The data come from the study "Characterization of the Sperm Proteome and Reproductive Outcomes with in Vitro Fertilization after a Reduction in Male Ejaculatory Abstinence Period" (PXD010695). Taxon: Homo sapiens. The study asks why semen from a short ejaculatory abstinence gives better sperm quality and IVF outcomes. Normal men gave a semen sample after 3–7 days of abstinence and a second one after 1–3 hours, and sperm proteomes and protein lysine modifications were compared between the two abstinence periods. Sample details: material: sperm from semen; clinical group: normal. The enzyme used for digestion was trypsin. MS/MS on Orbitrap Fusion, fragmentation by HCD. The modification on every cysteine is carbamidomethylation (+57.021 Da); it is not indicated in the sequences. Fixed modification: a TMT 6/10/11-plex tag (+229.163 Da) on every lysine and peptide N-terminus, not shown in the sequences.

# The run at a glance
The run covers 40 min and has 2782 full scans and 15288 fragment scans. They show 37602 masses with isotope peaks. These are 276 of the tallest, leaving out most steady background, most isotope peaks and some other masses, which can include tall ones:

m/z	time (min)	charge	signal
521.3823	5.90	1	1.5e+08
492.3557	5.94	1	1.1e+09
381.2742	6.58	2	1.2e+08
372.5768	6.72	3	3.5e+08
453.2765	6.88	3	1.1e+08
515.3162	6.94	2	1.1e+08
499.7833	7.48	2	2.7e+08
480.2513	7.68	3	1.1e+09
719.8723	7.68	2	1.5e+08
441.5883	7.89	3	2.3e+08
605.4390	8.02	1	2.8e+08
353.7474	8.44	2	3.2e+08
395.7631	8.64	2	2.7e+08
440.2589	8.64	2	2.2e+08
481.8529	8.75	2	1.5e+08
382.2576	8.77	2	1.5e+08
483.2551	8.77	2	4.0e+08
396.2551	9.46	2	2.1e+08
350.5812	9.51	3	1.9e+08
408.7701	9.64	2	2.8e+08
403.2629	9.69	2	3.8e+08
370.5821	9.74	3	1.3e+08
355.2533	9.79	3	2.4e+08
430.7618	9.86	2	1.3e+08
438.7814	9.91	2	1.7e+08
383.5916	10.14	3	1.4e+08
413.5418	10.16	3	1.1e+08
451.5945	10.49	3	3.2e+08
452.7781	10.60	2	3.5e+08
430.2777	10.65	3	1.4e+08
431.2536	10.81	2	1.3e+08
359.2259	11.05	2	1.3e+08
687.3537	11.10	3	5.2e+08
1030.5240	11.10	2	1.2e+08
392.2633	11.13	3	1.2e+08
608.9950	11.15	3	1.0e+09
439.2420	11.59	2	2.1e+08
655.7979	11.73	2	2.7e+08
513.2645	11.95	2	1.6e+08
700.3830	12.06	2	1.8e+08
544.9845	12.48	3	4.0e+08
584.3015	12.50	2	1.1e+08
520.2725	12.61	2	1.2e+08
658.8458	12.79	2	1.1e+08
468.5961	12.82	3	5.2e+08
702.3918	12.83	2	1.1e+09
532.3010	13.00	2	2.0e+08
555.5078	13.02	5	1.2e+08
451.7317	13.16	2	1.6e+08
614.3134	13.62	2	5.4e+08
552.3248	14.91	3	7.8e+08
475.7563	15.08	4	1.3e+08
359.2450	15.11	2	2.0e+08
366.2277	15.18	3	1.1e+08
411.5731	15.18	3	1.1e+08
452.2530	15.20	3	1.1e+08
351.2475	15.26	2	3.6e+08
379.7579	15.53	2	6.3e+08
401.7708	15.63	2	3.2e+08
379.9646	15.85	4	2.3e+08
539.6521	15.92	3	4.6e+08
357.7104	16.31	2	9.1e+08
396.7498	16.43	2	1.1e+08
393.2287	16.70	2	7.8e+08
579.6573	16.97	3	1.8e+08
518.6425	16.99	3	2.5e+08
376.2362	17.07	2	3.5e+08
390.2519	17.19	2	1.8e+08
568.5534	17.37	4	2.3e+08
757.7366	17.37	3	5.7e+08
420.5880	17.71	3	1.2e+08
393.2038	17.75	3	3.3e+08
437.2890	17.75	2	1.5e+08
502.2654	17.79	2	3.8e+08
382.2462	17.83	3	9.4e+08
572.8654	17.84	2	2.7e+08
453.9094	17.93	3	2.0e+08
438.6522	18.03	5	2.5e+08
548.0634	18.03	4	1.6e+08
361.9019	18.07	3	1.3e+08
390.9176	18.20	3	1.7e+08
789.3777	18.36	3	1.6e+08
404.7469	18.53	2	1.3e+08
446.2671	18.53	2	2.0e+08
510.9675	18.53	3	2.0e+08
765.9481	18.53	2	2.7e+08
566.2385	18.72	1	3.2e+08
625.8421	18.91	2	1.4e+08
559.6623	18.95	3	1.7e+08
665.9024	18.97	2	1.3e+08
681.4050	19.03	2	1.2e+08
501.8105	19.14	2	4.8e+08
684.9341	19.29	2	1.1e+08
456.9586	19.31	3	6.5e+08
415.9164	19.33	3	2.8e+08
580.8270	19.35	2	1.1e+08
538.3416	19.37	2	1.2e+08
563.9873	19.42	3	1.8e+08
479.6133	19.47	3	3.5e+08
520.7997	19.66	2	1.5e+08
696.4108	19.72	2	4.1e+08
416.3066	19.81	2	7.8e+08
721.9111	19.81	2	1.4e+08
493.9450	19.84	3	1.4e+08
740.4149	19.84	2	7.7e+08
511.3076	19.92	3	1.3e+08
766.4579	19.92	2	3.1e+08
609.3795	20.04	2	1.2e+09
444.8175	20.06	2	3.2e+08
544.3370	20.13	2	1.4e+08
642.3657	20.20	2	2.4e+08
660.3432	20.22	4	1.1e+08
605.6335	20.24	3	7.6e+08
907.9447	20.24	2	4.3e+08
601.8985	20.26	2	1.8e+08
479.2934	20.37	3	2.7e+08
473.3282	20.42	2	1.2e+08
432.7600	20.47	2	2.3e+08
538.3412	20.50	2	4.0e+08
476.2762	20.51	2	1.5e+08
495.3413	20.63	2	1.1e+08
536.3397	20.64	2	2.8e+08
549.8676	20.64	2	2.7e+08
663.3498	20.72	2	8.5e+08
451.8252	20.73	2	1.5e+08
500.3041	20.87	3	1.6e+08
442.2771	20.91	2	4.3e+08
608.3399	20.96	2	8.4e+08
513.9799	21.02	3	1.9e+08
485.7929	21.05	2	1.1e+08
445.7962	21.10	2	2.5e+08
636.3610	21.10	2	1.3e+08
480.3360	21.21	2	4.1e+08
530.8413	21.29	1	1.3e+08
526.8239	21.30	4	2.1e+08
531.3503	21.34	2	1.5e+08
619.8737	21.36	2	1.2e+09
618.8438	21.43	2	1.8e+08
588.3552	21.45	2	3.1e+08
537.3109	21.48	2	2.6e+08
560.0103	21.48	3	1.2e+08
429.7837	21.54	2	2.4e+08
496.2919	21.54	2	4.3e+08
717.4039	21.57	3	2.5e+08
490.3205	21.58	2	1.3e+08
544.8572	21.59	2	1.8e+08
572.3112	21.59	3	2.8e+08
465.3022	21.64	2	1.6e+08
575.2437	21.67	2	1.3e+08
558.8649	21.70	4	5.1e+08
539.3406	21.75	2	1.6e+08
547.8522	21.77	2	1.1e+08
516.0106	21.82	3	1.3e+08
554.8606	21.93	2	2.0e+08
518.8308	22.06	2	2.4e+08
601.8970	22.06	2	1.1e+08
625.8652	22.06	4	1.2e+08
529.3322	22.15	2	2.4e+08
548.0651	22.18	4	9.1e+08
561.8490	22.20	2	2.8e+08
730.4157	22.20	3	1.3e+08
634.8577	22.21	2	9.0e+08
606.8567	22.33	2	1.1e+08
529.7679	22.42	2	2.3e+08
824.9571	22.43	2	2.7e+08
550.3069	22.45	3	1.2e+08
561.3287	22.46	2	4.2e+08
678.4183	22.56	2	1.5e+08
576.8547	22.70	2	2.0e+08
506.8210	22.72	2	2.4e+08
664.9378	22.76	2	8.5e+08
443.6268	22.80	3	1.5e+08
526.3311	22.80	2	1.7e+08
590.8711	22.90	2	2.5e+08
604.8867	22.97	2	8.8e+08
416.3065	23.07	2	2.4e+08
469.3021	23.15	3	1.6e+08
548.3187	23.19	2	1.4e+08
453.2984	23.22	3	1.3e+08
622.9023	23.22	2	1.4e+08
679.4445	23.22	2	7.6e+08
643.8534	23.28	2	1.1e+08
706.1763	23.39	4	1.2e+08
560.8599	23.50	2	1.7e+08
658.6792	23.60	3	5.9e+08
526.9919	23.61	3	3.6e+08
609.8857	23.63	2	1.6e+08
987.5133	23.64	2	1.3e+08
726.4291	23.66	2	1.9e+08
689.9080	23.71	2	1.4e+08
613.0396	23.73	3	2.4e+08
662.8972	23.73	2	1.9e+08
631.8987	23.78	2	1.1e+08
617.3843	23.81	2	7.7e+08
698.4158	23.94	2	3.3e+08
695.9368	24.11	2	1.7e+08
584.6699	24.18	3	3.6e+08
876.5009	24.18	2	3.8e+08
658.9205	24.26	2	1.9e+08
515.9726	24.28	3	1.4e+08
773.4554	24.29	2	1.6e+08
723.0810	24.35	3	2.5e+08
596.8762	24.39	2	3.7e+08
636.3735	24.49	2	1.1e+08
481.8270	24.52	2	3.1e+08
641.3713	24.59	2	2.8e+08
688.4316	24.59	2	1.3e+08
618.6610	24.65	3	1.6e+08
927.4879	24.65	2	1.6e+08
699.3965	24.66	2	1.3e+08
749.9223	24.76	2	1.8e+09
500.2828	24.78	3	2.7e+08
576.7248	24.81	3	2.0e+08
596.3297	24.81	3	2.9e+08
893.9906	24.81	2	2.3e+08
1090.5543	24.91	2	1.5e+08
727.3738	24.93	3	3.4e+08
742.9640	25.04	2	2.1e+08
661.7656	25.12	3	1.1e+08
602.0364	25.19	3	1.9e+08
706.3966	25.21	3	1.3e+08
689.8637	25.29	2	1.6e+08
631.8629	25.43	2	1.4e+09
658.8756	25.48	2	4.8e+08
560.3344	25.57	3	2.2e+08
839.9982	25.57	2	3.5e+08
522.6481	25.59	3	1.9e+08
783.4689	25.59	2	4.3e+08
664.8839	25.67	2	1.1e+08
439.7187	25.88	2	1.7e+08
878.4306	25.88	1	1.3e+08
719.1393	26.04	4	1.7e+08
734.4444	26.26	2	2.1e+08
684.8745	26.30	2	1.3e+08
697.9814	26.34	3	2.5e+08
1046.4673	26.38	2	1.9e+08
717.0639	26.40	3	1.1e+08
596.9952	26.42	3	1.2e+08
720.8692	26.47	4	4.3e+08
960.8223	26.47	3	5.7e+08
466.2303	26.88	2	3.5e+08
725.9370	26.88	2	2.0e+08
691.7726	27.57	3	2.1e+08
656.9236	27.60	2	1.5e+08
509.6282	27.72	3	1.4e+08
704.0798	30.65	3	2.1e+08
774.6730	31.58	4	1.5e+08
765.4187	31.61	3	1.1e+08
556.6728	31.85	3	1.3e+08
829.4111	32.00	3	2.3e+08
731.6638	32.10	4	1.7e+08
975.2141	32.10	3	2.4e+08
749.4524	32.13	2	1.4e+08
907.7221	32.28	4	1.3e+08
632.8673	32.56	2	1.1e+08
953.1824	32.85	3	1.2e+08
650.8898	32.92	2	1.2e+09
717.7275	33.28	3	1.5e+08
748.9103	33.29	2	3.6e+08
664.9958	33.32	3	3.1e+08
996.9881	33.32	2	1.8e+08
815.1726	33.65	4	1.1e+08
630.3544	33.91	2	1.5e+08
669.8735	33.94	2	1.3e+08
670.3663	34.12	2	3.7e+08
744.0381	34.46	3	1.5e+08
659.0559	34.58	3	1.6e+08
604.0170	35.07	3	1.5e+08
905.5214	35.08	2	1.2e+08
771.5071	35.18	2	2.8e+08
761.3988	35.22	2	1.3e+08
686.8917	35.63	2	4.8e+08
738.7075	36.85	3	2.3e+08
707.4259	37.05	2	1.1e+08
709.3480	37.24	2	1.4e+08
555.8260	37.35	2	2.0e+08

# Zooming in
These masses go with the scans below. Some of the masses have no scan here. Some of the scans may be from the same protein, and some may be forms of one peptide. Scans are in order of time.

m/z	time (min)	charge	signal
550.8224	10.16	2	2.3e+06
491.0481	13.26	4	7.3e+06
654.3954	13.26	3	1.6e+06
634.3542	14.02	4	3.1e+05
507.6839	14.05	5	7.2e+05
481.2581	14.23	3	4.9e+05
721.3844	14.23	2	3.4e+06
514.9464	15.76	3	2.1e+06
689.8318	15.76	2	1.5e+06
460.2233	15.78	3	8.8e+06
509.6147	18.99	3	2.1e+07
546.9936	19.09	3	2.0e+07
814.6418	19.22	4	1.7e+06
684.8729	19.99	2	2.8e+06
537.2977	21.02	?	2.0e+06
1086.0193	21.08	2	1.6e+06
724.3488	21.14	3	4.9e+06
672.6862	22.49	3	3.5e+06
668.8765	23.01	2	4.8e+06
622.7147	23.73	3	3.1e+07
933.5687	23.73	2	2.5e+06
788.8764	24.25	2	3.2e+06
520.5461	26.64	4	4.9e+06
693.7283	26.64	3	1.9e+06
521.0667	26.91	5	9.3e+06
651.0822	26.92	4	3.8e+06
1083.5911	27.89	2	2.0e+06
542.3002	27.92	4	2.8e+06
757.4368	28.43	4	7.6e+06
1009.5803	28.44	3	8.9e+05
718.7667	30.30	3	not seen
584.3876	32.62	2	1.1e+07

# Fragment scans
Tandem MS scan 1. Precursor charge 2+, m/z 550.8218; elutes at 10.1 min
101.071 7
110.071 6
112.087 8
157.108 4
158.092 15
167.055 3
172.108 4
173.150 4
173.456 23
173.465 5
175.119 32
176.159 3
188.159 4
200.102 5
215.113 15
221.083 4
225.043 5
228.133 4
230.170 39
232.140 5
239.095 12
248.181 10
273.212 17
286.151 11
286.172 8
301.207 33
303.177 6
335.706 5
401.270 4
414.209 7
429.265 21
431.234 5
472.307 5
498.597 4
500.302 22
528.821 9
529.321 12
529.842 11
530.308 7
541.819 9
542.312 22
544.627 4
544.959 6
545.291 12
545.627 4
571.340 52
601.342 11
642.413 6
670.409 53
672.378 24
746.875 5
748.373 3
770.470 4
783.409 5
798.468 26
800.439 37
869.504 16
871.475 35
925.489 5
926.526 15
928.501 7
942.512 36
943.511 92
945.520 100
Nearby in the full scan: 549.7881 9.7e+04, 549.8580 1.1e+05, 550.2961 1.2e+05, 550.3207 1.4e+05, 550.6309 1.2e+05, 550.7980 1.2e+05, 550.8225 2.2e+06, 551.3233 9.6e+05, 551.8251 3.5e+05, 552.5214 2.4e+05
Matched peaks: 175.12 -> y1, 232.14 -> y2, 303.18 -> y3, 431.23 -> y4, 530.31 -> y5, 601.34 -> y6, 672.38 -> y7, 800.44 -> y8, 301.21 -> b1, 429.27 -> b2, 500.30 -> b3, 571.34 -> b4, 670.41 -> b5, 798.47 -> b6, 869.50 -> b7, 926.53 -> b8, 157.11 -> y1-H2O, 158.09 -> y1-NH3, 215.11 -> y2-NH3, 286.15 -> y3-NH3, 414.21 -> y4-NH3, 783.41 -> y8-NH3, 273.21 -> a1, 401.27 -> a2, 472.31 -> a3, 642.41 -> a5, 770.47 -> a6, 541.82 -> p-H2O++, 542.31 -> p-NH3++, 172.11 -> internal QA-CO, 200.10 -> internal QA, 228.13 -> internal VQ, 101.07 -> Q immonium, 112.09 -> R-NH3 immonium, 230.17 -> intact tag
Top hit: AQAAVQAGR (confidence 99%)
From: RIB43A-like with coiled-coils protein 1 (RIBC1, Q8N443)

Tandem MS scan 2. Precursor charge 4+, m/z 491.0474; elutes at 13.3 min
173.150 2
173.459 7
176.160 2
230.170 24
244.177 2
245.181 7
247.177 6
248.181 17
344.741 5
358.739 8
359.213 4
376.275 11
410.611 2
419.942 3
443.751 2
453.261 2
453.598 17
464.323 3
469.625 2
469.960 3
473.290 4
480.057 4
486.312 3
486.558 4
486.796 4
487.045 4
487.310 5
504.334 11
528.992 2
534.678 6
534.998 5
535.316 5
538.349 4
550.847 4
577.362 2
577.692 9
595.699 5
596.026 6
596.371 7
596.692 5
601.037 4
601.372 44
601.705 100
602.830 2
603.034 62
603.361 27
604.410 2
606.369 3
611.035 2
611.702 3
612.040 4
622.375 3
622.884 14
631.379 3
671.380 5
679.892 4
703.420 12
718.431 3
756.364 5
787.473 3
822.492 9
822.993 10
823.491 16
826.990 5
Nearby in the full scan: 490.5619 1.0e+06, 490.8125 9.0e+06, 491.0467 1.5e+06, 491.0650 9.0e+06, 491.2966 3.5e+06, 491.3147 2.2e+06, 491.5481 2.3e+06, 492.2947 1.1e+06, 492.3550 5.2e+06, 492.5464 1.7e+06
Matched peaks: 376.28 -> y1, 504.33 -> y2, 718.43 -> y4, 538.35 -> y5++, 631.38 -> y7++, 443.75 -> b6++, 622.38 -> b7++, 679.89 -> b8++, 453.60 -> b8+++, 487.31 -> y2-NH3, 596.37 -> b3-NH3, 671.38 -> b8-NH3++, 486.80 -> p-NH3++++, 230.17 -> intact tag, 487.05 -> p-NH3++++ isotope
Top hit: RLNSGEKDVQK (confidence 90%)
From: Semenogelin-2 (SEMG2, Q02383)

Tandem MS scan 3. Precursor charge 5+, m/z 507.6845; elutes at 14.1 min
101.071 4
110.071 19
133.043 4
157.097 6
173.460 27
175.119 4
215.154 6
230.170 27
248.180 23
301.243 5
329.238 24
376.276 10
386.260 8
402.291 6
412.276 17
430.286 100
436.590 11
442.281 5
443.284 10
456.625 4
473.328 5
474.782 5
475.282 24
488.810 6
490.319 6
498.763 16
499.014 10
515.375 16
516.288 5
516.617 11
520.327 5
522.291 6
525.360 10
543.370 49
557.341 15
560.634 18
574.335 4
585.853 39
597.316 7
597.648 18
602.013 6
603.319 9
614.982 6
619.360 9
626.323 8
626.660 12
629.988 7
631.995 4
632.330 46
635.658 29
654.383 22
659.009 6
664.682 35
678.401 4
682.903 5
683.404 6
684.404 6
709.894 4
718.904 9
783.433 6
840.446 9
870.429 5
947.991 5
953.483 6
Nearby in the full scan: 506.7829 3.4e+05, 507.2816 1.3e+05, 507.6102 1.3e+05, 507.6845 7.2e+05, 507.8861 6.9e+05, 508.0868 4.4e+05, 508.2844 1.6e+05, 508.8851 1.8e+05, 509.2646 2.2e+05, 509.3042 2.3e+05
Matched peaks: 376.28 -> y1, 490.32 -> y2, 619.36 -> y3, 488.81 -> y4++, 557.34 -> y5++, 585.85 -> y6++, 654.38 -> y7++, 436.59 -> y7+++, 718.90 -> y8++, 522.29 -> y9+++, 840.45 -> y10++, 560.63 -> y10+++, 603.32 -> y11+++, 947.99 -> y12++, 632.33 -> y12+++, 664.68 -> y13+++, 329.24 -> b1, 430.29 -> b2, 543.37 -> b3, 709.89 -> y8-H2O++, 412.28 -> b2-H2O, 525.36 -> b3-H2O, 301.24 -> a1, 402.29 -> a2, 515.38 -> a3, 101.07 -> Q immonium, 110.07 -> H immonium, 230.17 -> intact tag
Top hit: VTIPSQDQEHGHKENK (confidence 99%)
From: Semenogelin-2 (SEMG2, Q02383)

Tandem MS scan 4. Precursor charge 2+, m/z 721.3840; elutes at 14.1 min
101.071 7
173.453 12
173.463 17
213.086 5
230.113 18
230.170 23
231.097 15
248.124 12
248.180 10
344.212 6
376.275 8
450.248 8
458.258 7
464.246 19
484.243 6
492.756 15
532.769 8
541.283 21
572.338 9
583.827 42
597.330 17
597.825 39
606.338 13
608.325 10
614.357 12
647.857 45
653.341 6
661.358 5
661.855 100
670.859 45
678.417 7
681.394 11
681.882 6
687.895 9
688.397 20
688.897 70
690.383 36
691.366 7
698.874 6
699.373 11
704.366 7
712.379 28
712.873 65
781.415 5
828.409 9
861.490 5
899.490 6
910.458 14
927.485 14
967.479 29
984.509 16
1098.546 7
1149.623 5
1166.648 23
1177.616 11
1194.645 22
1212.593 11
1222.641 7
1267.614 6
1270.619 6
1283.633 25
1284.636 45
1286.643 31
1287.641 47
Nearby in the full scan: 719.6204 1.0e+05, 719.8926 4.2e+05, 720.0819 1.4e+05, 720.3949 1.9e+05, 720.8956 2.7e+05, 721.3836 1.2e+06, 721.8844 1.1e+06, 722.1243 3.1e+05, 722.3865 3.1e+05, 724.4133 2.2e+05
Matched peaks: 248.12 -> y2, 828.41 -> y8, 1098.55 -> y10, 344.21 -> b1, 458.26 -> b2, 614.36 -> b3, 927.49 -> b6, 464.25 -> b6++, 984.51 -> b7, 492.76 -> b7++, 541.28 -> b8++, 1194.65 -> b9, 597.83 -> b9++, 661.86 -> b10++, 230.11 -> y2-H2O, 231.10 -> y2-NH3, 597.33 -> b3-NH3, 781.42 -> b5-NH3, 910.46 -> b6-NH3, 967.48 -> b7-NH3, 484.24 -> b7-NH3++, 532.77 -> b8-NH3++, 1177.62 -> b9-NH3, 653.34 -> b10-NH3++, 899.49 -> a6, 1166.65 -> a9, 712.38 -> p-H2O++, 712.87 -> p-NH3++, 101.07 -> Q immonium, 230.17 -> intact tag
Top hit: NNRPSEGPLQT (confidence 99%)
From: Clathrin heavy chain 1 (CLTC, Q00610)

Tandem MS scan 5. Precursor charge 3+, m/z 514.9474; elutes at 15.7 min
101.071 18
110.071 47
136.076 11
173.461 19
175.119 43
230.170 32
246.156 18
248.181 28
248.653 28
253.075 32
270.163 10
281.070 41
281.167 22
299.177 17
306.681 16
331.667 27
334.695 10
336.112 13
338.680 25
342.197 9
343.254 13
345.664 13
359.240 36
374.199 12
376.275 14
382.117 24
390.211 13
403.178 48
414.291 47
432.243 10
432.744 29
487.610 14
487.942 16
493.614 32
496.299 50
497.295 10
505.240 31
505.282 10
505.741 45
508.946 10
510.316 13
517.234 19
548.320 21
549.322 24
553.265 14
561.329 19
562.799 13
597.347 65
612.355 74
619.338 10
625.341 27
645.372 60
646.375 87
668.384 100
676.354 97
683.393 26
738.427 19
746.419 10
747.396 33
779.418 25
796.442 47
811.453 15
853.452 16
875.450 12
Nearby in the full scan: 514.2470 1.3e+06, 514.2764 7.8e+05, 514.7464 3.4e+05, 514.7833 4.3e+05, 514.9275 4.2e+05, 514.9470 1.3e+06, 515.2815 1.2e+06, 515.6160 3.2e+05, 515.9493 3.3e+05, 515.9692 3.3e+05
Matched peaks: 175.12 -> y1, 246.16 -> y2, 359.24 -> y3, 496.30 -> y4, 248.65 -> y4++, 597.35 -> y5, 299.18 -> y5++, 668.38 -> y6, 334.70 -> y6++, 796.44 -> y7, 343.25 -> b1, 414.29 -> b2, 561.33 -> b3, 676.35 -> b4, 747.40 -> b5, 875.45 -> b6, 779.42 -> y7-NH3, 390.21 -> y7-NH3++, 612.36 -> b4-CH4SO, 683.39 -> b5-CH4SO, 811.45 -> b6-CH4SO, 493.61 -> p-CH4SO+++, 508.95 -> p-H2O+++, 101.07 -> Q immonium, 110.07 -> H immonium, 230.17 -> intact tag
Top hit: LAM[+15.9949]DAQATHLAR (confidence 99%)
From: RIB43A-like with coiled-coils protein 1 (RIBC1, Q8N443)
Probably co-isolated: YCHDLDVVHR, 3+, precursor 514.93. Ions: 510.32 -> y4, 553.27 -> b2, 625.34 -> y5, 738.43 -> y6, 853.45 -> y7

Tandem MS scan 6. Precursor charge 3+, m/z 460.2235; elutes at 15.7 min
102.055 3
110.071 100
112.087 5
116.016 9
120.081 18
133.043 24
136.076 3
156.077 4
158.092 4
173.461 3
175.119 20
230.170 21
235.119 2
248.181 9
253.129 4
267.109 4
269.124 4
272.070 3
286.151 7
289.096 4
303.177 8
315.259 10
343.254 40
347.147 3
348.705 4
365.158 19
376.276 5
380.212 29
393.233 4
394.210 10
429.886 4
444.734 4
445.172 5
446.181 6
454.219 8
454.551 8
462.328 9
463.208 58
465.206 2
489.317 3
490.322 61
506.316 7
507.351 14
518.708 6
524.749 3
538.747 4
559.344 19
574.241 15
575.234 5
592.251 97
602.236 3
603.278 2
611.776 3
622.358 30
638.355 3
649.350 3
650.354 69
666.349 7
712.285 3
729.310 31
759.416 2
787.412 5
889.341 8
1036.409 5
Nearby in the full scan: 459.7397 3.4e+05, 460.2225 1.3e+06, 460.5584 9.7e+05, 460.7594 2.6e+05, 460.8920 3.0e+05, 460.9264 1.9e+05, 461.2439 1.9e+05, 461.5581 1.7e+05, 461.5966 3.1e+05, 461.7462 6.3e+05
Matched peaks: 175.12 -> y1, 303.18 -> y2, 463.21 -> y3, 592.25 -> y4, 729.31 -> y5, 365.16 -> y5++, 889.34 -> y6, 445.17 -> y6++, 1036.41 -> y7, 518.71 -> y7++, 343.25 -> b1, 490.32 -> b2, 650.35 -> b3, 787.41 -> b4, 394.21 -> b4++, 538.75 -> b6++, 158.09 -> y1-NH3, 286.15 -> y2-NH3, 446.18 -> y3-NH3, 574.24 -> y4-H2O, 712.29 -> y5-NH3, 315.26 -> a1, 462.33 -> a2, 622.36 -> a3, 759.42 -> a4, 454.22 -> p-H2O+++, 454.55 -> p-NH3+++, 267.11 -> internal HE, 289.10 -> internal CQ, 102.06 -> E immonium, 110.07 -> H immonium, 112.09 -> R-NH3 immonium, 120.08 -> F immonium, 133.04 -> C(cam) immonium, 230.17 -> intact tag
Top hit: LFCHECQR (confidence 99%)
From: Dynein axonemal heavy chain 6 (DNAH6, Q9C0G6)

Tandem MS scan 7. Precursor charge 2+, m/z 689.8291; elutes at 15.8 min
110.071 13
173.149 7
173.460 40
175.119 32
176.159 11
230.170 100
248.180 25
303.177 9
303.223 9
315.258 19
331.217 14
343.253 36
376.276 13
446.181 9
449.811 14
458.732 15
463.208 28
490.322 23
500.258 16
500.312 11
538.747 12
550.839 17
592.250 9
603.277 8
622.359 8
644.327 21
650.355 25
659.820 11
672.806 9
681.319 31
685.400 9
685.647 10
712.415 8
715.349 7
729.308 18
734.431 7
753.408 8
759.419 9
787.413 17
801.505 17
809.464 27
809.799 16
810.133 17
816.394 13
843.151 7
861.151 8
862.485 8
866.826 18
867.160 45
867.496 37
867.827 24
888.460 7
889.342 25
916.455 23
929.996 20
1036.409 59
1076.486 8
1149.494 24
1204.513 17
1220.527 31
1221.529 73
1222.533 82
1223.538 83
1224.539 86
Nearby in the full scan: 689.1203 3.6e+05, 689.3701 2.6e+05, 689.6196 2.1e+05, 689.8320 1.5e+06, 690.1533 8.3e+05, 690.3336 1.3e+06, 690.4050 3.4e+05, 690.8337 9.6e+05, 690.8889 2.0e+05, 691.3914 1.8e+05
Same neutral mass as scan 6, in a different charge state and at about the same time. The peaks in common include that scan's b6++, y1, y2, y3, y4, y5, y6 and y7.
Matched peaks: 175.12 -> y1, 303.18 -> y2, 463.21 -> y3, 592.25 -> y4, 729.31 -> y5, 889.34 -> y6, 1036.41 -> y7, 343.25 -> b1, 490.32 -> b2, 650.36 -> b3, 787.41 -> b4, 916.46 -> b5, 458.73 -> b5++, 1076.49 -> b6, 538.75 -> b6++, 446.18 -> y3-NH3, 315.26 -> a1, 622.36 -> a3, 759.42 -> a4, 888.46 -> a5, 681.32 -> p-NH3++, 110.07 -> H immonium, 230.17 -> intact tag
Top hit: LFCHECQR (confidence 99%)
From: Dynein axonemal heavy chain 6 (DNAH6, Q9C0G6)

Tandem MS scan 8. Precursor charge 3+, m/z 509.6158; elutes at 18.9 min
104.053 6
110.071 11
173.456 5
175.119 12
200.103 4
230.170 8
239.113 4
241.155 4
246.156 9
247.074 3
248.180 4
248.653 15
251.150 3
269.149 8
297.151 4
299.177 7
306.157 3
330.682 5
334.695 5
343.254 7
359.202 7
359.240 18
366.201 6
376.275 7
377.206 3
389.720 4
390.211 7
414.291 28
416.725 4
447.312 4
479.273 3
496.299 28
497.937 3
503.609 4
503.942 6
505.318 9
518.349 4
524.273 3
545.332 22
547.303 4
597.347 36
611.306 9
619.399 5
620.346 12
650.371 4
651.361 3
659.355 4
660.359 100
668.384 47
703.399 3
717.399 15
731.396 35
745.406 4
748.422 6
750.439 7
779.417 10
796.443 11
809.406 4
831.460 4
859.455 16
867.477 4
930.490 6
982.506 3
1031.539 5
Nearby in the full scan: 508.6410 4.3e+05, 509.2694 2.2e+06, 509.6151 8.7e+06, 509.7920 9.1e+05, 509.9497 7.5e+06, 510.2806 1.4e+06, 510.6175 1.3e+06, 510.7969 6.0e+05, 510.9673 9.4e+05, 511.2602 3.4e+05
Against scan 5, the neutral mass is about 15.99 Da lighter. The peaks in common include scan 5's y3, y4, y4++, y5, y5++, y6, y6++ and y7. Shifted by that mass: scan 5's b3 to 545.33, b4 to 660.36, b5 to 731.40, b6 to 859.46.
Matched peaks: 175.12 -> y1, 246.16 -> y2, 359.24 -> y3, 496.30 -> y4, 248.65 -> y4++, 597.35 -> y5, 299.18 -> y5++, 668.38 -> y6, 334.70 -> y6++, 796.44 -> y7, 867.48 -> y8, 982.51 -> y9, 343.25 -> b1, 414.29 -> b2, 545.33 -> b3, 660.36 -> b4, 731.40 -> b5, 859.46 -> b6, 930.49 -> b7, 1031.54 -> b8, 479.27 -> y4-NH3, 650.37 -> y6-H2O, 651.36 -> y6-NH3, 779.42 -> y7-NH3, 389.72 -> y7-H2O++, 390.21 -> y7-NH3++, 703.40 -> a5, 831.46 -> a6, 503.61 -> p-H2O+++, 503.94 -> p-NH3+++, 200.10 -> internal AQ, 239.11 -> internal TH, 247.07 -> internal MD, 251.15 -> internal HL, 104.05 -> M immonium, 110.07 -> H immonium, 230.17 -> intact tag
Top hit: LAMDAQATHLAR (confidence 99%)
From: RIB43A-like with coiled-coils protein 1 (RIBC1, Q8N443)

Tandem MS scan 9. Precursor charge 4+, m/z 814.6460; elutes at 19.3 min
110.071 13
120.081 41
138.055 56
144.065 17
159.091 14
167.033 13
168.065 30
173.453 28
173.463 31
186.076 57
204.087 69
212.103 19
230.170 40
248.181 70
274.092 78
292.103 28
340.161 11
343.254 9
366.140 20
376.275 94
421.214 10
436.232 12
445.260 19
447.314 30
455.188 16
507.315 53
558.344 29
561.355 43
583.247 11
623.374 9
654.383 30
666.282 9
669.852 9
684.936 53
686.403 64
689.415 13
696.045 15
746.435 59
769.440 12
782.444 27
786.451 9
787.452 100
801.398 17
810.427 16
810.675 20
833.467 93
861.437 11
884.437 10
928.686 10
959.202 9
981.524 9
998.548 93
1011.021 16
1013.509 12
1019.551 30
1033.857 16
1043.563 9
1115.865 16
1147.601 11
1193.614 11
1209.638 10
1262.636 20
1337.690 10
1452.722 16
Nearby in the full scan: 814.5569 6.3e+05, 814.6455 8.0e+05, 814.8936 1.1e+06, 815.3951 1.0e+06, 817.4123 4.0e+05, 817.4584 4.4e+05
Matched peaks: nothing assigned
Top hit: no reliable match

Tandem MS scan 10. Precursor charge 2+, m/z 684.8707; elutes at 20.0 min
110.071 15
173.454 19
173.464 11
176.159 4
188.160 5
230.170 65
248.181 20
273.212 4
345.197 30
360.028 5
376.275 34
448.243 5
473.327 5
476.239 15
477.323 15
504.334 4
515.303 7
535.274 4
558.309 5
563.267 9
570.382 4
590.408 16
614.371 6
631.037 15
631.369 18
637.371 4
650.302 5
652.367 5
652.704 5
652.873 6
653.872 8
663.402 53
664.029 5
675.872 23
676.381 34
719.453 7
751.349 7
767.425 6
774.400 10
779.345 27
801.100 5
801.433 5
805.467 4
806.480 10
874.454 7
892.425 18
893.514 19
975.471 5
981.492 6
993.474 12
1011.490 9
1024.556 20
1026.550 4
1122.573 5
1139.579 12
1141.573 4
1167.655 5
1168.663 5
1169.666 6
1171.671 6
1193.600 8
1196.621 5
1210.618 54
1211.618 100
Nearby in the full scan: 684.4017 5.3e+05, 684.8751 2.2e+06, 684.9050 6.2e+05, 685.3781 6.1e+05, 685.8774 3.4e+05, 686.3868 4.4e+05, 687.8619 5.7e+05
Matched peaks: 376.28 -> y1, 477.32 -> y2, 590.41 -> y3, 719.45 -> y4, 806.48 -> y5, 893.51 -> y6, 1024.56 -> y7, 345.20 -> b1, 476.24 -> b2, 563.27 -> b3, 650.30 -> b4, 779.35 -> b5, 892.43 -> b6, 993.47 -> b7, 975.47 -> b7-H2O, 448.24 -> a2, 535.27 -> a3, 751.35 -> a5, 675.87 -> p-H2O++, 230.17 -> intact tag
Top hit: DMSSELTK (confidence 90%)
From: Engulfment and cell motility protein 2 (ELMO2, Q96JJ3)

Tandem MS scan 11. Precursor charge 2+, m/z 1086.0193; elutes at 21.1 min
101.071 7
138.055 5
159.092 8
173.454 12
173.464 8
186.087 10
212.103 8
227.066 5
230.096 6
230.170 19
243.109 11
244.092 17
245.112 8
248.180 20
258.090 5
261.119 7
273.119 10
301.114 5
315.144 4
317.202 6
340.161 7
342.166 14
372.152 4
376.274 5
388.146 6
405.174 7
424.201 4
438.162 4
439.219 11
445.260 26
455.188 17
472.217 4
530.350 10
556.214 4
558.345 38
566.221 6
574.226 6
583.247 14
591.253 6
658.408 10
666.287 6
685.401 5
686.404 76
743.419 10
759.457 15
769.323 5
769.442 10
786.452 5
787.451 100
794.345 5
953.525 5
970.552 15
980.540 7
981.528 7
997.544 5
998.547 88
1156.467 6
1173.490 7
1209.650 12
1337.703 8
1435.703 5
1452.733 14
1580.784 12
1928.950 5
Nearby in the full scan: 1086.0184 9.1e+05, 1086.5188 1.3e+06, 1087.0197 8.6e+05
Matched peaks: 261.12 -> y2, 405.17 -> y4, 591.25 -> y5, 1173.49 -> y10, 317.20 -> b1, 445.26 -> b2, 558.35 -> b3, 686.40 -> b4, 787.45 -> b5, 998.55 -> b7, 1209.65 -> b9, 1337.70 -> b10, 1452.73 -> b11, 1580.78 -> b12, 243.11 -> y2-H2O, 244.09 -> y2-NH3, 301.11 -> y3-NH3, 388.15 -> y4-NH3, 574.23 -> y5-NH3, 1156.47 -> y10-NH3, 769.44 -> b5-H2O, 980.54 -> b7-H2O, 981.53 -> b7-NH3, 1435.70 -> b11-NH3, 530.35 -> a3, 658.41 -> a4, 759.46 -> a5, 970.55 -> a7, 186.09 -> internal GQ, 212.10 -> internal PN, 273.12 -> internal SGQ, 315.14 -> internal QW, 340.16 -> internal PNQ, 372.15 -> internal QDQ, 455.19 -> internal PNQD, 583.25 -> internal PNQDQ, 666.29 -> internal PNPNQD, 769.32 -> internal PNQDQW, 101.07 -> Q immonium, 159.09 -> W immonium, 230.17 -> intact tag
Top hit: SQIQTPNPNQDQWSGQN (confidence 99%)
From: Semenogelin-2 (SEMG2, Q02383)

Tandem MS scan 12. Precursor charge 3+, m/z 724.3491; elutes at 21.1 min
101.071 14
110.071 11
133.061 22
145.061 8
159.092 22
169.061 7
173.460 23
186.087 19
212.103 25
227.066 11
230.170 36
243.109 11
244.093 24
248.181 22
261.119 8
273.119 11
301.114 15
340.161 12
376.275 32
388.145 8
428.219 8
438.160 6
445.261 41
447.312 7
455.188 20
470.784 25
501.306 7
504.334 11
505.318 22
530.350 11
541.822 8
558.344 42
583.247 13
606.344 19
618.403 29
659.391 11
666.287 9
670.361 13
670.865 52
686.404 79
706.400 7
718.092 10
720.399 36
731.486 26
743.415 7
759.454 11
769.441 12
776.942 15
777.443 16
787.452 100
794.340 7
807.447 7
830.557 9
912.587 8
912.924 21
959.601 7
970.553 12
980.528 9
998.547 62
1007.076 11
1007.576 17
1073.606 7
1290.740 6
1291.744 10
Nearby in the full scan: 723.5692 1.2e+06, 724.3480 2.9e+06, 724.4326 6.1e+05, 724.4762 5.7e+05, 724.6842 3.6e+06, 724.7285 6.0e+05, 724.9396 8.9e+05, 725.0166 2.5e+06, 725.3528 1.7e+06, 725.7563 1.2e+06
The same neutral mass as scan 11, in a different charge state and at about the same time. Recurring here: that scan's b2, b3, b4, b5, b7 and y2.
Matched peaks: 133.06 -> y1, 261.12 -> y2, 445.26 -> b2, 558.34 -> b3, 686.40 -> b4, 787.45 -> b5, 998.55 -> b7, 243.11 -> y2-H2O, 244.09 -> y2-NH3, 301.11 -> y3-NH3, 388.15 -> y4-NH3, 769.44 -> b5-H2O, 980.53 -> b7-H2O, 530.35 -> a3, 759.45 -> a5, 970.55 -> a7, 273.12 -> internal SGQ, 340.16 -> internal PNQ, 455.19 -> internal PNQD, 583.25 -> internal PNQDQ, 666.29 -> internal PNPNQD, 101.07 -> Q immonium, 159.09 -> W immonium, 230.17 -> intact tag
Top hit: SQIQTPNPNQDQWSGQN (confidence 90%)
From: Semenogelin-2 (SEMG2, Q02383)

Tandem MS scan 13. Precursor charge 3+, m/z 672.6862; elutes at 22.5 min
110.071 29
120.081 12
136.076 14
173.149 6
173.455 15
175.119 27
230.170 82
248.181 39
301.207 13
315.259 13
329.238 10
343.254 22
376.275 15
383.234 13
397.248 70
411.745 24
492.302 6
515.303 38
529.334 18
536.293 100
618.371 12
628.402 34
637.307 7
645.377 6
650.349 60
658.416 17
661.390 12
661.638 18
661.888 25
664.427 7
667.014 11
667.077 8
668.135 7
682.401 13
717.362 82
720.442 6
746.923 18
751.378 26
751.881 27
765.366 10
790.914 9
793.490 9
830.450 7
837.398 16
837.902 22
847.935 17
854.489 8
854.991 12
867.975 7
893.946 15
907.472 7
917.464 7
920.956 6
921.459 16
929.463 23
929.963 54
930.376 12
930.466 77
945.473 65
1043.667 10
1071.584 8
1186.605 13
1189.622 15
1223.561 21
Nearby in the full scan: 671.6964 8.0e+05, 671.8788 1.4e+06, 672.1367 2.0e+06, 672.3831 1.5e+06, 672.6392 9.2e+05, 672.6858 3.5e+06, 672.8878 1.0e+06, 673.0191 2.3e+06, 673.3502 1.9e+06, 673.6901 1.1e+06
Matched peaks: 175.12 -> y1, 793.49 -> y4, 397.25 -> y4++, 1071.58 -> y6, 536.29 -> y6++, 1186.61 -> y7, 650.35 -> y8++, 751.38 -> y10++, 837.40 -> y12++, 343.25 -> b1, 515.30 -> b3, 717.36 -> b5, 830.45 -> b6, 945.47 -> b7, 1223.56 -> b9, 790.91 -> b10++, 847.94 -> b11++, 315.26 -> a1, 667.01 -> p-NH3+++, 120.08 -> F immonium, 136.08 -> Y immonium, 230.17 -> intact tag, 751.88 -> y10++ isotope, 837.90 -> y12++ isotope
Top hit: LGDSDIDYDKNFR (confidence 99%)
From: Dynein axonemal heavy chain 6 (DNAH6, Q9C0G6)

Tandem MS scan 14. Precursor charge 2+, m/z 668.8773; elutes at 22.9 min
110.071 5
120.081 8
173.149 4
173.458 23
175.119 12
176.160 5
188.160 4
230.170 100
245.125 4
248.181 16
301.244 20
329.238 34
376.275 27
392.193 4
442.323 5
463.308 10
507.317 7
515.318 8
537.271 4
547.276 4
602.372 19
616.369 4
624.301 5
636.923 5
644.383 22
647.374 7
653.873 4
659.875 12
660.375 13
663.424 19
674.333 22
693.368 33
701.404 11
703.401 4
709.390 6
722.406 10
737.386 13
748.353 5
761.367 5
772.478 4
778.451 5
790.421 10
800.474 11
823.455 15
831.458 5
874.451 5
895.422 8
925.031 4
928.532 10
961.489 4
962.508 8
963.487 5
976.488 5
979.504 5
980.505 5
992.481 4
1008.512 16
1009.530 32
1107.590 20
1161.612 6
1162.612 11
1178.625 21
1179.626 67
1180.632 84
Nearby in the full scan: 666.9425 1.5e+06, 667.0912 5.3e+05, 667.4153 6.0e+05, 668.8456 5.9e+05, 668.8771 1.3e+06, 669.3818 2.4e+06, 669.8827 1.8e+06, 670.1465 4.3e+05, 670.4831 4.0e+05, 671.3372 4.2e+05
Matched peaks: 175.12 -> y1, 693.37 -> y6, 895.42 -> y8, 1008.51 -> y9, 329.24 -> b1, 442.32 -> b2, 644.38 -> b4, 701.40 -> b5, 800.47 -> b6, 928.53 -> b7, 245.13 -> y2-NH3, 392.19 -> y3-NH3, 301.24 -> a1, 772.48 -> a6, 659.88 -> p-H2O++, 120.08 -> F immonium, 230.17 -> intact tag, 660.38 -> p-H2O++ isotope
Top hit: VLSN[+0.9840]GVQFSR (confidence 99%)
From: Galactose mutarotase (GALM, Q96C23)

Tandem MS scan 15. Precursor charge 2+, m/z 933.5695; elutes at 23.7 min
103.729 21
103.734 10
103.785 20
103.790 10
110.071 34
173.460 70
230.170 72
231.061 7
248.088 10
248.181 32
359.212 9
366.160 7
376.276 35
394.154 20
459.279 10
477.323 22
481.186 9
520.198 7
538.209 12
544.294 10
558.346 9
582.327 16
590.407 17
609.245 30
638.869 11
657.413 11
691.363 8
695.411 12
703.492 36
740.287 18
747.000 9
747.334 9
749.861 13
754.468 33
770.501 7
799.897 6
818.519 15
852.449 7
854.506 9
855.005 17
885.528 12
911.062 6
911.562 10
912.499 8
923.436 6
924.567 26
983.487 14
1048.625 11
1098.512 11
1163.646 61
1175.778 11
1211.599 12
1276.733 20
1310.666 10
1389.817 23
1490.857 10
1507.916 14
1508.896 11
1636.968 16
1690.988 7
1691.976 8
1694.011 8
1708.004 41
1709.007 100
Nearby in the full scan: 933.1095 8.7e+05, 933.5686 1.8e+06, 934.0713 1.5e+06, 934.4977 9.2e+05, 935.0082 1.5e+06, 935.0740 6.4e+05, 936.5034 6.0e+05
Matched peaks: 376.28 -> y1, 477.32 -> y2, 590.41 -> y3, 703.49 -> y4, 818.52 -> y5, 1175.78 -> y6, 1507.92 -> y9, 754.47 -> y9++, 359.21 -> b1, 544.29 -> b3, 691.36 -> b4, 1048.63 -> b5, 1163.65 -> b6, 582.33 -> b6++, 1276.73 -> b7, 638.87 -> b7++, 1389.82 -> b8, 695.41 -> b8++, 1490.86 -> b9, 924.57 -> p-H2O++, 230.17 -> intact tag
Top hit: EGQFKDIITK (confidence 99%)
From: Clathrin heavy chain 1 (CLTC, Q00610) (or a close relative)
Probably co-isolated: TGAVVIDMGTGTCK, 2+, precursor 934.51. Ions: 459.28 -> b3, 558.35 -> b4, 657.41 -> b5, 770.50 -> b6, 852.45 -> y6, 885.53 -> b7, 983.49 -> y7, 1098.51 -> y8, 1211.60 -> y9, 1310.67 -> y10

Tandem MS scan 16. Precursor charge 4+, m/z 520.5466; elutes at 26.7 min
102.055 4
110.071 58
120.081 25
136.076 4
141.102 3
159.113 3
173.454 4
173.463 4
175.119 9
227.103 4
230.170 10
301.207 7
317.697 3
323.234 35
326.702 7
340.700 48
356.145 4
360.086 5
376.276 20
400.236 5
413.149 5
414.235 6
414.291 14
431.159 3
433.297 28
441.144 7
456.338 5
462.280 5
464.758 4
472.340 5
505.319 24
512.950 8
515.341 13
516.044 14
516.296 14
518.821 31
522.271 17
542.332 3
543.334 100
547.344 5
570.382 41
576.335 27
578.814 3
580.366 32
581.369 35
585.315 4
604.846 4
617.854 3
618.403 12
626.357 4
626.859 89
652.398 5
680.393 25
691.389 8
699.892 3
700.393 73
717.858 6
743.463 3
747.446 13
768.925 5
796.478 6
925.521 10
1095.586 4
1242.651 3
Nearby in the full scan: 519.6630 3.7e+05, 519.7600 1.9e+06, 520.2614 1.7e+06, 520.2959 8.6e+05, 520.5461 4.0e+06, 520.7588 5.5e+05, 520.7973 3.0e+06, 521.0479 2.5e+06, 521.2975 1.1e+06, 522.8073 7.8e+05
Matched peaks: 175.12 -> y1, 323.23 -> y3++, 462.28 -> y5++, 518.82 -> y6++, 576.34 -> y7++, 626.86 -> y8++, 700.39 -> y9++, 768.93 -> y10++, 512.95 -> y10+++, 301.21 -> b1, 414.29 -> b2, 543.33 -> b3, 680.39 -> b4, 340.70 -> b4++, 414.24 -> b5++, 464.76 -> b6++, 522.27 -> b7++, 578.81 -> b8++, 717.86 -> b10++, 743.46 -> y4-NH3, 617.85 -> y8-H2O++, 691.39 -> y9-H2O++, 515.34 -> a3, 652.40 -> a4, 516.04 -> p-H2O++++, 102.06 -> E immonium, 110.07 -> H immonium, 120.08 -> F immonium, 136.08 -> Y immonium, 230.17 -> intact tag, 516.30 -> p-H2O++++ isotope
Top hit: ALEHFTDLYDIKR (confidence 99%)
From: Clathrin heavy chain 1 (CLTC, Q00610)

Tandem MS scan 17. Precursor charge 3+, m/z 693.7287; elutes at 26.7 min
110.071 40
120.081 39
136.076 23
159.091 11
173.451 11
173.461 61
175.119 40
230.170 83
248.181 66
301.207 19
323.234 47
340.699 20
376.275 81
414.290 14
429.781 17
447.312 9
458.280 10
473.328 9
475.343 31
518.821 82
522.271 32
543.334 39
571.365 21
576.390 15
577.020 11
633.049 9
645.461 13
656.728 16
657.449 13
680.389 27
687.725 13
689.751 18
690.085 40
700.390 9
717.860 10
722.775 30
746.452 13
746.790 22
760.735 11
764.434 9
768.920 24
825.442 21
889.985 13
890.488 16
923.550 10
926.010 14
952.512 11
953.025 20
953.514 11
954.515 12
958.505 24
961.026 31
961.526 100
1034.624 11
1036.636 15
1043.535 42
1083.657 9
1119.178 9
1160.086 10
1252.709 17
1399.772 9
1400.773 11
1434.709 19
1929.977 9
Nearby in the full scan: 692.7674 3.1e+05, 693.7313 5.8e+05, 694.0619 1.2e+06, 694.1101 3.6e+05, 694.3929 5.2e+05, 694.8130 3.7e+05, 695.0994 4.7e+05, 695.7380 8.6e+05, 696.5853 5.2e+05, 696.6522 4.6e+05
Same neutral mass as scan 16, in a different charge state and at about the same time. The peaks in common include scan 16's b4++, b7++, b10++, y1, y3++, y6++, y9++ and y10++.
Matched peaks: 175.12 -> y1, 645.46 -> y3, 323.23 -> y3++, 923.55 -> y5, 1036.64 -> y6, 518.82 -> y6++, 1252.71 -> y8, 1399.77 -> y9, 700.39 -> y9++, 768.92 -> y10++, 889.99 -> y12++, 301.21 -> b1, 414.29 -> b2, 543.33 -> b3, 680.39 -> b4, 340.70 -> b4++, 1043.54 -> b7, 522.27 -> b7++, 1434.71 -> b10, 717.86 -> b10++, 953.03 -> b12++, 687.73 -> p-H2O+++, 110.07 -> H immonium, 120.08 -> F immonium, 136.08 -> Y immonium, 230.17 -> intact tag, 890.49 -> y12++ isotope, 1400.77 -> y9 isotope
Top hit: ALEHFTDLYDIKR (confidence 99%)
From: Clathrin heavy chain 1 (CLTC, Q00610)

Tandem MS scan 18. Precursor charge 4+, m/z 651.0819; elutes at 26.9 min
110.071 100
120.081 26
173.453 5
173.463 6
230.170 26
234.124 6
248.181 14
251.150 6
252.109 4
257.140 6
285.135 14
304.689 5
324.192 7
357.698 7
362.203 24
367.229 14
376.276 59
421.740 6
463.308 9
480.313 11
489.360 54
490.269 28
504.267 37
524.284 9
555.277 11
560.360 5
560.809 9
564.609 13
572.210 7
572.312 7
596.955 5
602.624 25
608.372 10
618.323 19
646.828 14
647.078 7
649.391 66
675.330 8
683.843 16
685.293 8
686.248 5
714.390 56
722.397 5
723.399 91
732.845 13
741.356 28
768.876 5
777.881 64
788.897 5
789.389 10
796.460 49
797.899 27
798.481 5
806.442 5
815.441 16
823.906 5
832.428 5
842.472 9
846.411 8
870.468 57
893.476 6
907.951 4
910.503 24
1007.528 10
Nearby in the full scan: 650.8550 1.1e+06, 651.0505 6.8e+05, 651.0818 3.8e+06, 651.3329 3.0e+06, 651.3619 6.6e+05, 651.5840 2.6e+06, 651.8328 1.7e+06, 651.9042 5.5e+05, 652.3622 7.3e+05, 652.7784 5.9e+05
Matched peaks: 376.28 -> y1, 489.36 -> y2, 649.39 -> y3, 796.46 -> y4, 910.50 -> y5, 524.28 -> y6++, 683.84 -> y9++, 741.36 -> y10++, 797.90 -> y11++, 367.23 -> b1, 480.31 -> b2, 608.37 -> b3, 304.69 -> b3++, 723.40 -> b4, 362.20 -> b4++, 870.47 -> b5, 1007.53 -> b6, 504.27 -> b6++, 560.81 -> b7++, 618.32 -> b8++, 646.83 -> b9++, 777.88 -> b11++, 846.41 -> b12++, 564.61 -> b12+++, 602.62 -> b13+++, 893.48 -> y5-NH3, 675.33 -> y9-NH3++, 732.85 -> y10-NH3++, 788.90 -> y11-H2O++, 789.39 -> y11-NH3++, 768.88 -> b11-H2O++, 842.47 -> a5, 251.15 -> internal HL, 252.11 -> internal HN, 257.14 -> internal FH-CO, 285.14 -> internal FH, 110.07 -> H immonium, 120.08 -> F immonium, 230.17 -> intact tag
Top hit: HLQDFHLN[+0.9840]GFDHNFCLK (confidence 99%)
From: Galactose mutarotase (GALM, Q96C23)

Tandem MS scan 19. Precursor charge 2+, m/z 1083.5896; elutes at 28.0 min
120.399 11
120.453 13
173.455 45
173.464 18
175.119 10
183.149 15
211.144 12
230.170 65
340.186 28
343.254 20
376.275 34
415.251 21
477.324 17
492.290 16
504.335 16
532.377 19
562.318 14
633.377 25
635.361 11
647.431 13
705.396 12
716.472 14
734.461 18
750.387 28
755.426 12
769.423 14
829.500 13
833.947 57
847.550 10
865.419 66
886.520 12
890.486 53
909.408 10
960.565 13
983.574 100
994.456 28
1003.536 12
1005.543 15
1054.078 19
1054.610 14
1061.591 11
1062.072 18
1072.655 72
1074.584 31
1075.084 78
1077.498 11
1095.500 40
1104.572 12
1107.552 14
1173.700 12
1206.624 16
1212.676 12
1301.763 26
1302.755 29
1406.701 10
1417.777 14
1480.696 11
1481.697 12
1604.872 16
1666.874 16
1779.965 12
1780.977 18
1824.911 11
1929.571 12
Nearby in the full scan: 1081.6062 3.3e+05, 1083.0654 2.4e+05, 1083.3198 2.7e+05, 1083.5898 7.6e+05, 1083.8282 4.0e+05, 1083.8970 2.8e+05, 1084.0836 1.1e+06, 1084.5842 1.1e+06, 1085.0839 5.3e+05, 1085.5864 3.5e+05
Matched peaks: 175.12 -> y1, 532.38 -> y2, 960.57 -> y6, 1301.76 -> y9, 1604.87 -> y12, 415.25 -> b2, 562.32 -> b3, 865.42 -> b6, 1107.55 -> b8, 1206.62 -> b9, 1406.70 -> b11, 1074.58 -> p-H2O++, 1075.08 -> p-NH3++, 230.17 -> intact tag
Top hit: GQFSTDELVAEVEKR (confidence 99%)
From: Clathrin heavy chain 1 (CLTC, Q00610) (or a close relative)
Probably co-isolated: LYEDDETPGALSGLTK, 2+, precursor 1084.08. Ions: 376.28 -> y1, 477.32 -> y2, 635.36 -> b3, 647.43 -> y4, 734.46 -> y5, 750.39 -> b4, 847.55 -> y6, 994.46 -> b6, 1072.66 -> y9, 1095.50 -> b7, 1173.70 -> y10, 1302.76 -> y11, 1417.78 -> y12, 1824.91 -> y15

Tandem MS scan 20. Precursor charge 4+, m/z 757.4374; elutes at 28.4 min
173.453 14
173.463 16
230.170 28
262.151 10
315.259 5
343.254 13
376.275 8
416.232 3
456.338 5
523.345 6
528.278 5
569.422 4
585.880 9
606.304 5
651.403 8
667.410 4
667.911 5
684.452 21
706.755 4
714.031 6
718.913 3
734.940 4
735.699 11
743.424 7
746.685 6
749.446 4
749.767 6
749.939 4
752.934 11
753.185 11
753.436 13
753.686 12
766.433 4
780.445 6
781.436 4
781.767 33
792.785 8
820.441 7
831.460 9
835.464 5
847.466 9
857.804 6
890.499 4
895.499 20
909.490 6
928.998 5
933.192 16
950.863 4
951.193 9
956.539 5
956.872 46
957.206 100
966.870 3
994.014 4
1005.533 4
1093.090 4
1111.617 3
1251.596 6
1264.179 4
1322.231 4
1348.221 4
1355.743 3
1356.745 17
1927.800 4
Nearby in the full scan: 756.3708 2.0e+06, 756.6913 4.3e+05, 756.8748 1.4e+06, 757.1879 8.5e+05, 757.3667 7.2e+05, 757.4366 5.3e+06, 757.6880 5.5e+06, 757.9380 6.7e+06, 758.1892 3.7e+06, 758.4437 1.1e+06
Matched peaks: 376.28 -> y1, 523.35 -> y2, 651.40 -> y3, 780.45 -> y4, 909.49 -> y5, 847.47 -> y9++, 929.00 -> y10++, 781.77 -> y12+++, 857.80 -> y14+++, 895.50 -> y15+++, 343.25 -> b1, 456.34 -> b2, 569.42 -> b3, 684.45 -> b4, 585.88 -> b6++, 667.41 -> b7++, 706.76 -> b11+++, 749.77 -> b12+++, 792.79 -> b13+++, 835.46 -> b14+++, 315.26 -> a1, 752.93 -> p-H2O++++, 753.19 -> p-NH3++++, 230.17 -> intact tag, 667.91 -> b7++ isotope, 753.44 -> p-NH3++++ isotope, 753.69 -> p-NH3++++ 2nd isotope
Top hit: IIIDKEYYYTKEEQFK (confidence 99%)
From: COP9 signalosome complex subunit 6 (COPS6, Q7L5N1)

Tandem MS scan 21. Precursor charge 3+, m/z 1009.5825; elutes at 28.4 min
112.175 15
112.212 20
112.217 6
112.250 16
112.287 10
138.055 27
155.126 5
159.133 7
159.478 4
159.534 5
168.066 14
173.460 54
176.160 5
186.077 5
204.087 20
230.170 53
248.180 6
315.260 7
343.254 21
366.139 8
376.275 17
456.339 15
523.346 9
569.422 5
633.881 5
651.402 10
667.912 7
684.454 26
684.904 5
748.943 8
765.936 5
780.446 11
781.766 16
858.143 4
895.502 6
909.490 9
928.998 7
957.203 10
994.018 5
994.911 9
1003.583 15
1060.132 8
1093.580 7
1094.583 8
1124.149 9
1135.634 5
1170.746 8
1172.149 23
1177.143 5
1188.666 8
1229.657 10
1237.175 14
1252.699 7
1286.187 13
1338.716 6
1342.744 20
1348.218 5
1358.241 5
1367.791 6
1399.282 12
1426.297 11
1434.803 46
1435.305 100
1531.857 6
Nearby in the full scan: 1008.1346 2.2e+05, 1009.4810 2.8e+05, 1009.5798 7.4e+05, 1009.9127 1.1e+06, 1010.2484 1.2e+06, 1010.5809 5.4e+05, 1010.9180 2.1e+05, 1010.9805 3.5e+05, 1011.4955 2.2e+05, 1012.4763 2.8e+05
The same neutral mass as scan 20, in a different charge state and at about the same time. The peaks in common include that scan's b4, y1, y2, y3, y4, y5, y10++ and y15+++.
Matched peaks: 376.28 -> y1, 523.35 -> y2, 651.40 -> y3, 780.45 -> y4, 909.49 -> y5, 633.88 -> y6++, 1367.79 -> y7, 765.94 -> y8++, 929.00 -> y10++, 1172.15 -> y12++, 1229.66 -> y13++, 1286.19 -> y14++, 1342.74 -> y15++, 895.50 -> y15+++, 343.25 -> b1, 456.34 -> b2, 569.42 -> b3, 684.45 -> b4, 1170.75 -> b6, 748.94 -> b8++, 1124.15 -> b12++, 1188.67 -> b13++, 1252.70 -> b14++, 315.26 -> a1, 1003.58 -> p-H2O+++, 230.17 -> intact tag
Top hit: IIIDKEYYYTKEEQFK (confidence 99%)
From: COP9 signalosome complex subunit 6 (COPS6, Q7L5N1)

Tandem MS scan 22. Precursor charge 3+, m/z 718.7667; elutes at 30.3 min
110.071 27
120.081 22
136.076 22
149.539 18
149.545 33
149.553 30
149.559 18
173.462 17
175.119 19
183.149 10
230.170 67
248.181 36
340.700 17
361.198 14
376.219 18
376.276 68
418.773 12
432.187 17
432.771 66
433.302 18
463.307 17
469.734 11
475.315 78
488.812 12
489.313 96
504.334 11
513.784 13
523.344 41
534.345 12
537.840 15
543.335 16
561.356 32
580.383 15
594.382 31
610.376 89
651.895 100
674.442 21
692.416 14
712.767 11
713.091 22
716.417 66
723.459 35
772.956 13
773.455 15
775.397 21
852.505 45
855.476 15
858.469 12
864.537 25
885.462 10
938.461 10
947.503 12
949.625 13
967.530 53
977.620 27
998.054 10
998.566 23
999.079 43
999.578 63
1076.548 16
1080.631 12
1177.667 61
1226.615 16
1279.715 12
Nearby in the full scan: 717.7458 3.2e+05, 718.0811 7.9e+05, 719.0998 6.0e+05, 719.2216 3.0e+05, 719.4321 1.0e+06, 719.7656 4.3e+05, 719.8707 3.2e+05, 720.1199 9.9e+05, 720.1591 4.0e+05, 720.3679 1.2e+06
Matched peaks: 376.28 -> y1, 523.34 -> y2, 610.38 -> y3, 723.46 -> y4, 852.51 -> y5, 967.53 -> y6, 1177.67 -> y8, 864.54 -> b3, 432.77 -> b3++, 977.62 -> b4, 489.31 -> b4++, 537.84 -> b5++, 594.38 -> b6++, 651.90 -> b7++, 716.42 -> b8++, 772.96 -> b9++, 949.63 -> a4, 712.77 -> p-H2O+++, 713.09 -> p-NH3+++, 120.08 -> F immonium, 136.08 -> Y immonium, 230.17 -> intact tag, 773.46 -> b9++ isotope
Top hit: KYNLPIDELSFK (confidence 99%)
From: Dynein axonemal heavy chain 6 (DNAH6, Q9C0G6)

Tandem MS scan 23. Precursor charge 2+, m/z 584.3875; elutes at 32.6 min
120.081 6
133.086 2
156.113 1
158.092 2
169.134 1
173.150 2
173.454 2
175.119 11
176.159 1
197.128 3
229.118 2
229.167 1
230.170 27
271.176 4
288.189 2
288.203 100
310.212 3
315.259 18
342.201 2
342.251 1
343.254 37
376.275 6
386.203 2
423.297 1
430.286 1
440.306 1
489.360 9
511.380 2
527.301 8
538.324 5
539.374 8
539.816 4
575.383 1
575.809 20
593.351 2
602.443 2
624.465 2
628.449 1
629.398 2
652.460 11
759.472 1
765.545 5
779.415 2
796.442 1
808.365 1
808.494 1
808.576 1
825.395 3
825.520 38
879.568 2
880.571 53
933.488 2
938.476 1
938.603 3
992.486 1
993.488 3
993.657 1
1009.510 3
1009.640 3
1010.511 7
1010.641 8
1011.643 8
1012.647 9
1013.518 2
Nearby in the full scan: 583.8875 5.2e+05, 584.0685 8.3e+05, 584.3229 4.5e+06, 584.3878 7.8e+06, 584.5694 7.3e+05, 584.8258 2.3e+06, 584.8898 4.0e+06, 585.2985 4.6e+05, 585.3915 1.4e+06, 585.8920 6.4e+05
Matched peaks: 175.12 -> y1, 288.20 -> y2, 629.40 -> y5, 825.52 -> y7, 343.25 -> b1, 440.31 -> b2, 539.37 -> b3, 652.46 -> b4, 765.55 -> b5, 880.57 -> b6, 993.66 -> b7, 158.09 -> y1-NH3, 271.18 -> y2-NH3, 386.20 -> y3-NH3, 808.49 -> y7-NH3, 315.26 -> a1, 511.38 -> a3, 624.47 -> a4, 575.38 -> p-H2O++, 169.13 -> internal PV-CO, 197.13 -> internal PV, 229.12 -> internal ID, 310.21 -> internal PVI, 342.20 -> internal IID, 423.30 -> internal PVII, 538.32 -> internal PVIID, 230.17 -> intact tag
Top hit: LPVIIDLR (confidence 99%)
From: Dynein axonemal heavy chain 6 (DNAH6, Q9C0G6)

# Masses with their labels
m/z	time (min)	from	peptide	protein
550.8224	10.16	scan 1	AQAAVQAGR	RIBC1
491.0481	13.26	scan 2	RLNSGEKDVQK	SEMG2
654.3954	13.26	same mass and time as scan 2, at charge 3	RLNSGEKDVQK	SEMG2
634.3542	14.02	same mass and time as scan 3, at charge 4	VTIPSQDQEHGHKENK	SEMG2
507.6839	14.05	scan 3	VTIPSQDQEHGHKENK	SEMG2
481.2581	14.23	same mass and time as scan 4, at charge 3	NNRPSEGPLQT	CLTC
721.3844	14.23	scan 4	NNRPSEGPLQT	CLTC
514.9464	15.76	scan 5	LAM[+15.9949]DAQATHLAR	RIBC1
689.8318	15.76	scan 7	LFCHECQR	DNAH6
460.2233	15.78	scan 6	LFCHECQR	DNAH6
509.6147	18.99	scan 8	LAMDAQATHLAR	RIBC1
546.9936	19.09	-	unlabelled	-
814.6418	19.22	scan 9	unlabelled	-
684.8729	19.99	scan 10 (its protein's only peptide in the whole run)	DMSSELTK	ELMO2 (rests on one peptide)
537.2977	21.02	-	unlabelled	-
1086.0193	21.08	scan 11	SQIQTPNPNQDQWSGQN	SEMG2
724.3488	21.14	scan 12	SQIQTPNPNQDQWSGQN	SEMG2
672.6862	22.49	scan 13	LGDSDIDYDKNFR	DNAH6
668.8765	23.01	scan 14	VLSN[+0.9840]GVQFSR	GALM
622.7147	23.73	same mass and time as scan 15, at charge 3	EGQFKDIITK	CLTC (or a close relative)
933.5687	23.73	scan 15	EGQFKDIITK	CLTC (or a close relative)
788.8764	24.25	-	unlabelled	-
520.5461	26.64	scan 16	ALEHFTDLYDIKR	CLTC
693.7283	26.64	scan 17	ALEHFTDLYDIKR	CLTC
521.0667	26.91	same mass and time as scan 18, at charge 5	HLQDFHLN[+0.9840]GFDHNFCLK	GALM
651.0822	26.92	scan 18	HLQDFHLN[+0.9840]GFDHNFCLK	GALM
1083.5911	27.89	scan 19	GQFSTDELVAEVEKR	CLTC (or a close relative)
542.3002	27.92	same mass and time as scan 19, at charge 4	GQFSTDELVAEVEKR	CLTC (or a close relative)
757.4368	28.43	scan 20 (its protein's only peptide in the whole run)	IIIDKEYYYTKEEQFK	COPS6 (rests on one peptide)
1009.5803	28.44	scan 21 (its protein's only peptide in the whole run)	IIIDKEYYYTKEEQFK	COPS6 (rests on one peptide)
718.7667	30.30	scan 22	KYNLPIDELSFK	DNAH6
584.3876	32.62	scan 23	LPVIIDLR	DNAH6

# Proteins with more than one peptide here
- Scans 1, 5 and 8: 2 peptides of RIB43A-like with coiled-coils protein 1 (RIBC1, Q8N443). These scans cover residues 190-201 and 220-228 of its 379 residues.
- Scans 2, 3, 11 and 12: 3 peptides of Semenogelin-2 (SEMG2, Q02383). These scans cover residues 417-427, 450-465 and 506-522 of its 582 residues.
- Scans 4, 15, 16, 17 and 19: 4 peptides of Clathrin heavy chain 1 (CLTC, Q00610). These scans cover residues 572-582, 626-638, 838-852 and 1388-1397 of its 1675 residues. 2 of the peptides could also come from a close relative.
- Scans 6, 7, 13, 22 and 23: 4 peptides of Dynein axonemal heavy chain 6 (DNAH6, Q9C0G6). These scans cover residues 957-964, 2324-2331, 3154-3166 and 4008-4019 of its 4158 residues.
- Scans 14 and 18: 2 peptides of Galactose mutarotase (GALM, Q96C23). These scans cover residues 122-131 and 233-249 of its 342 residues.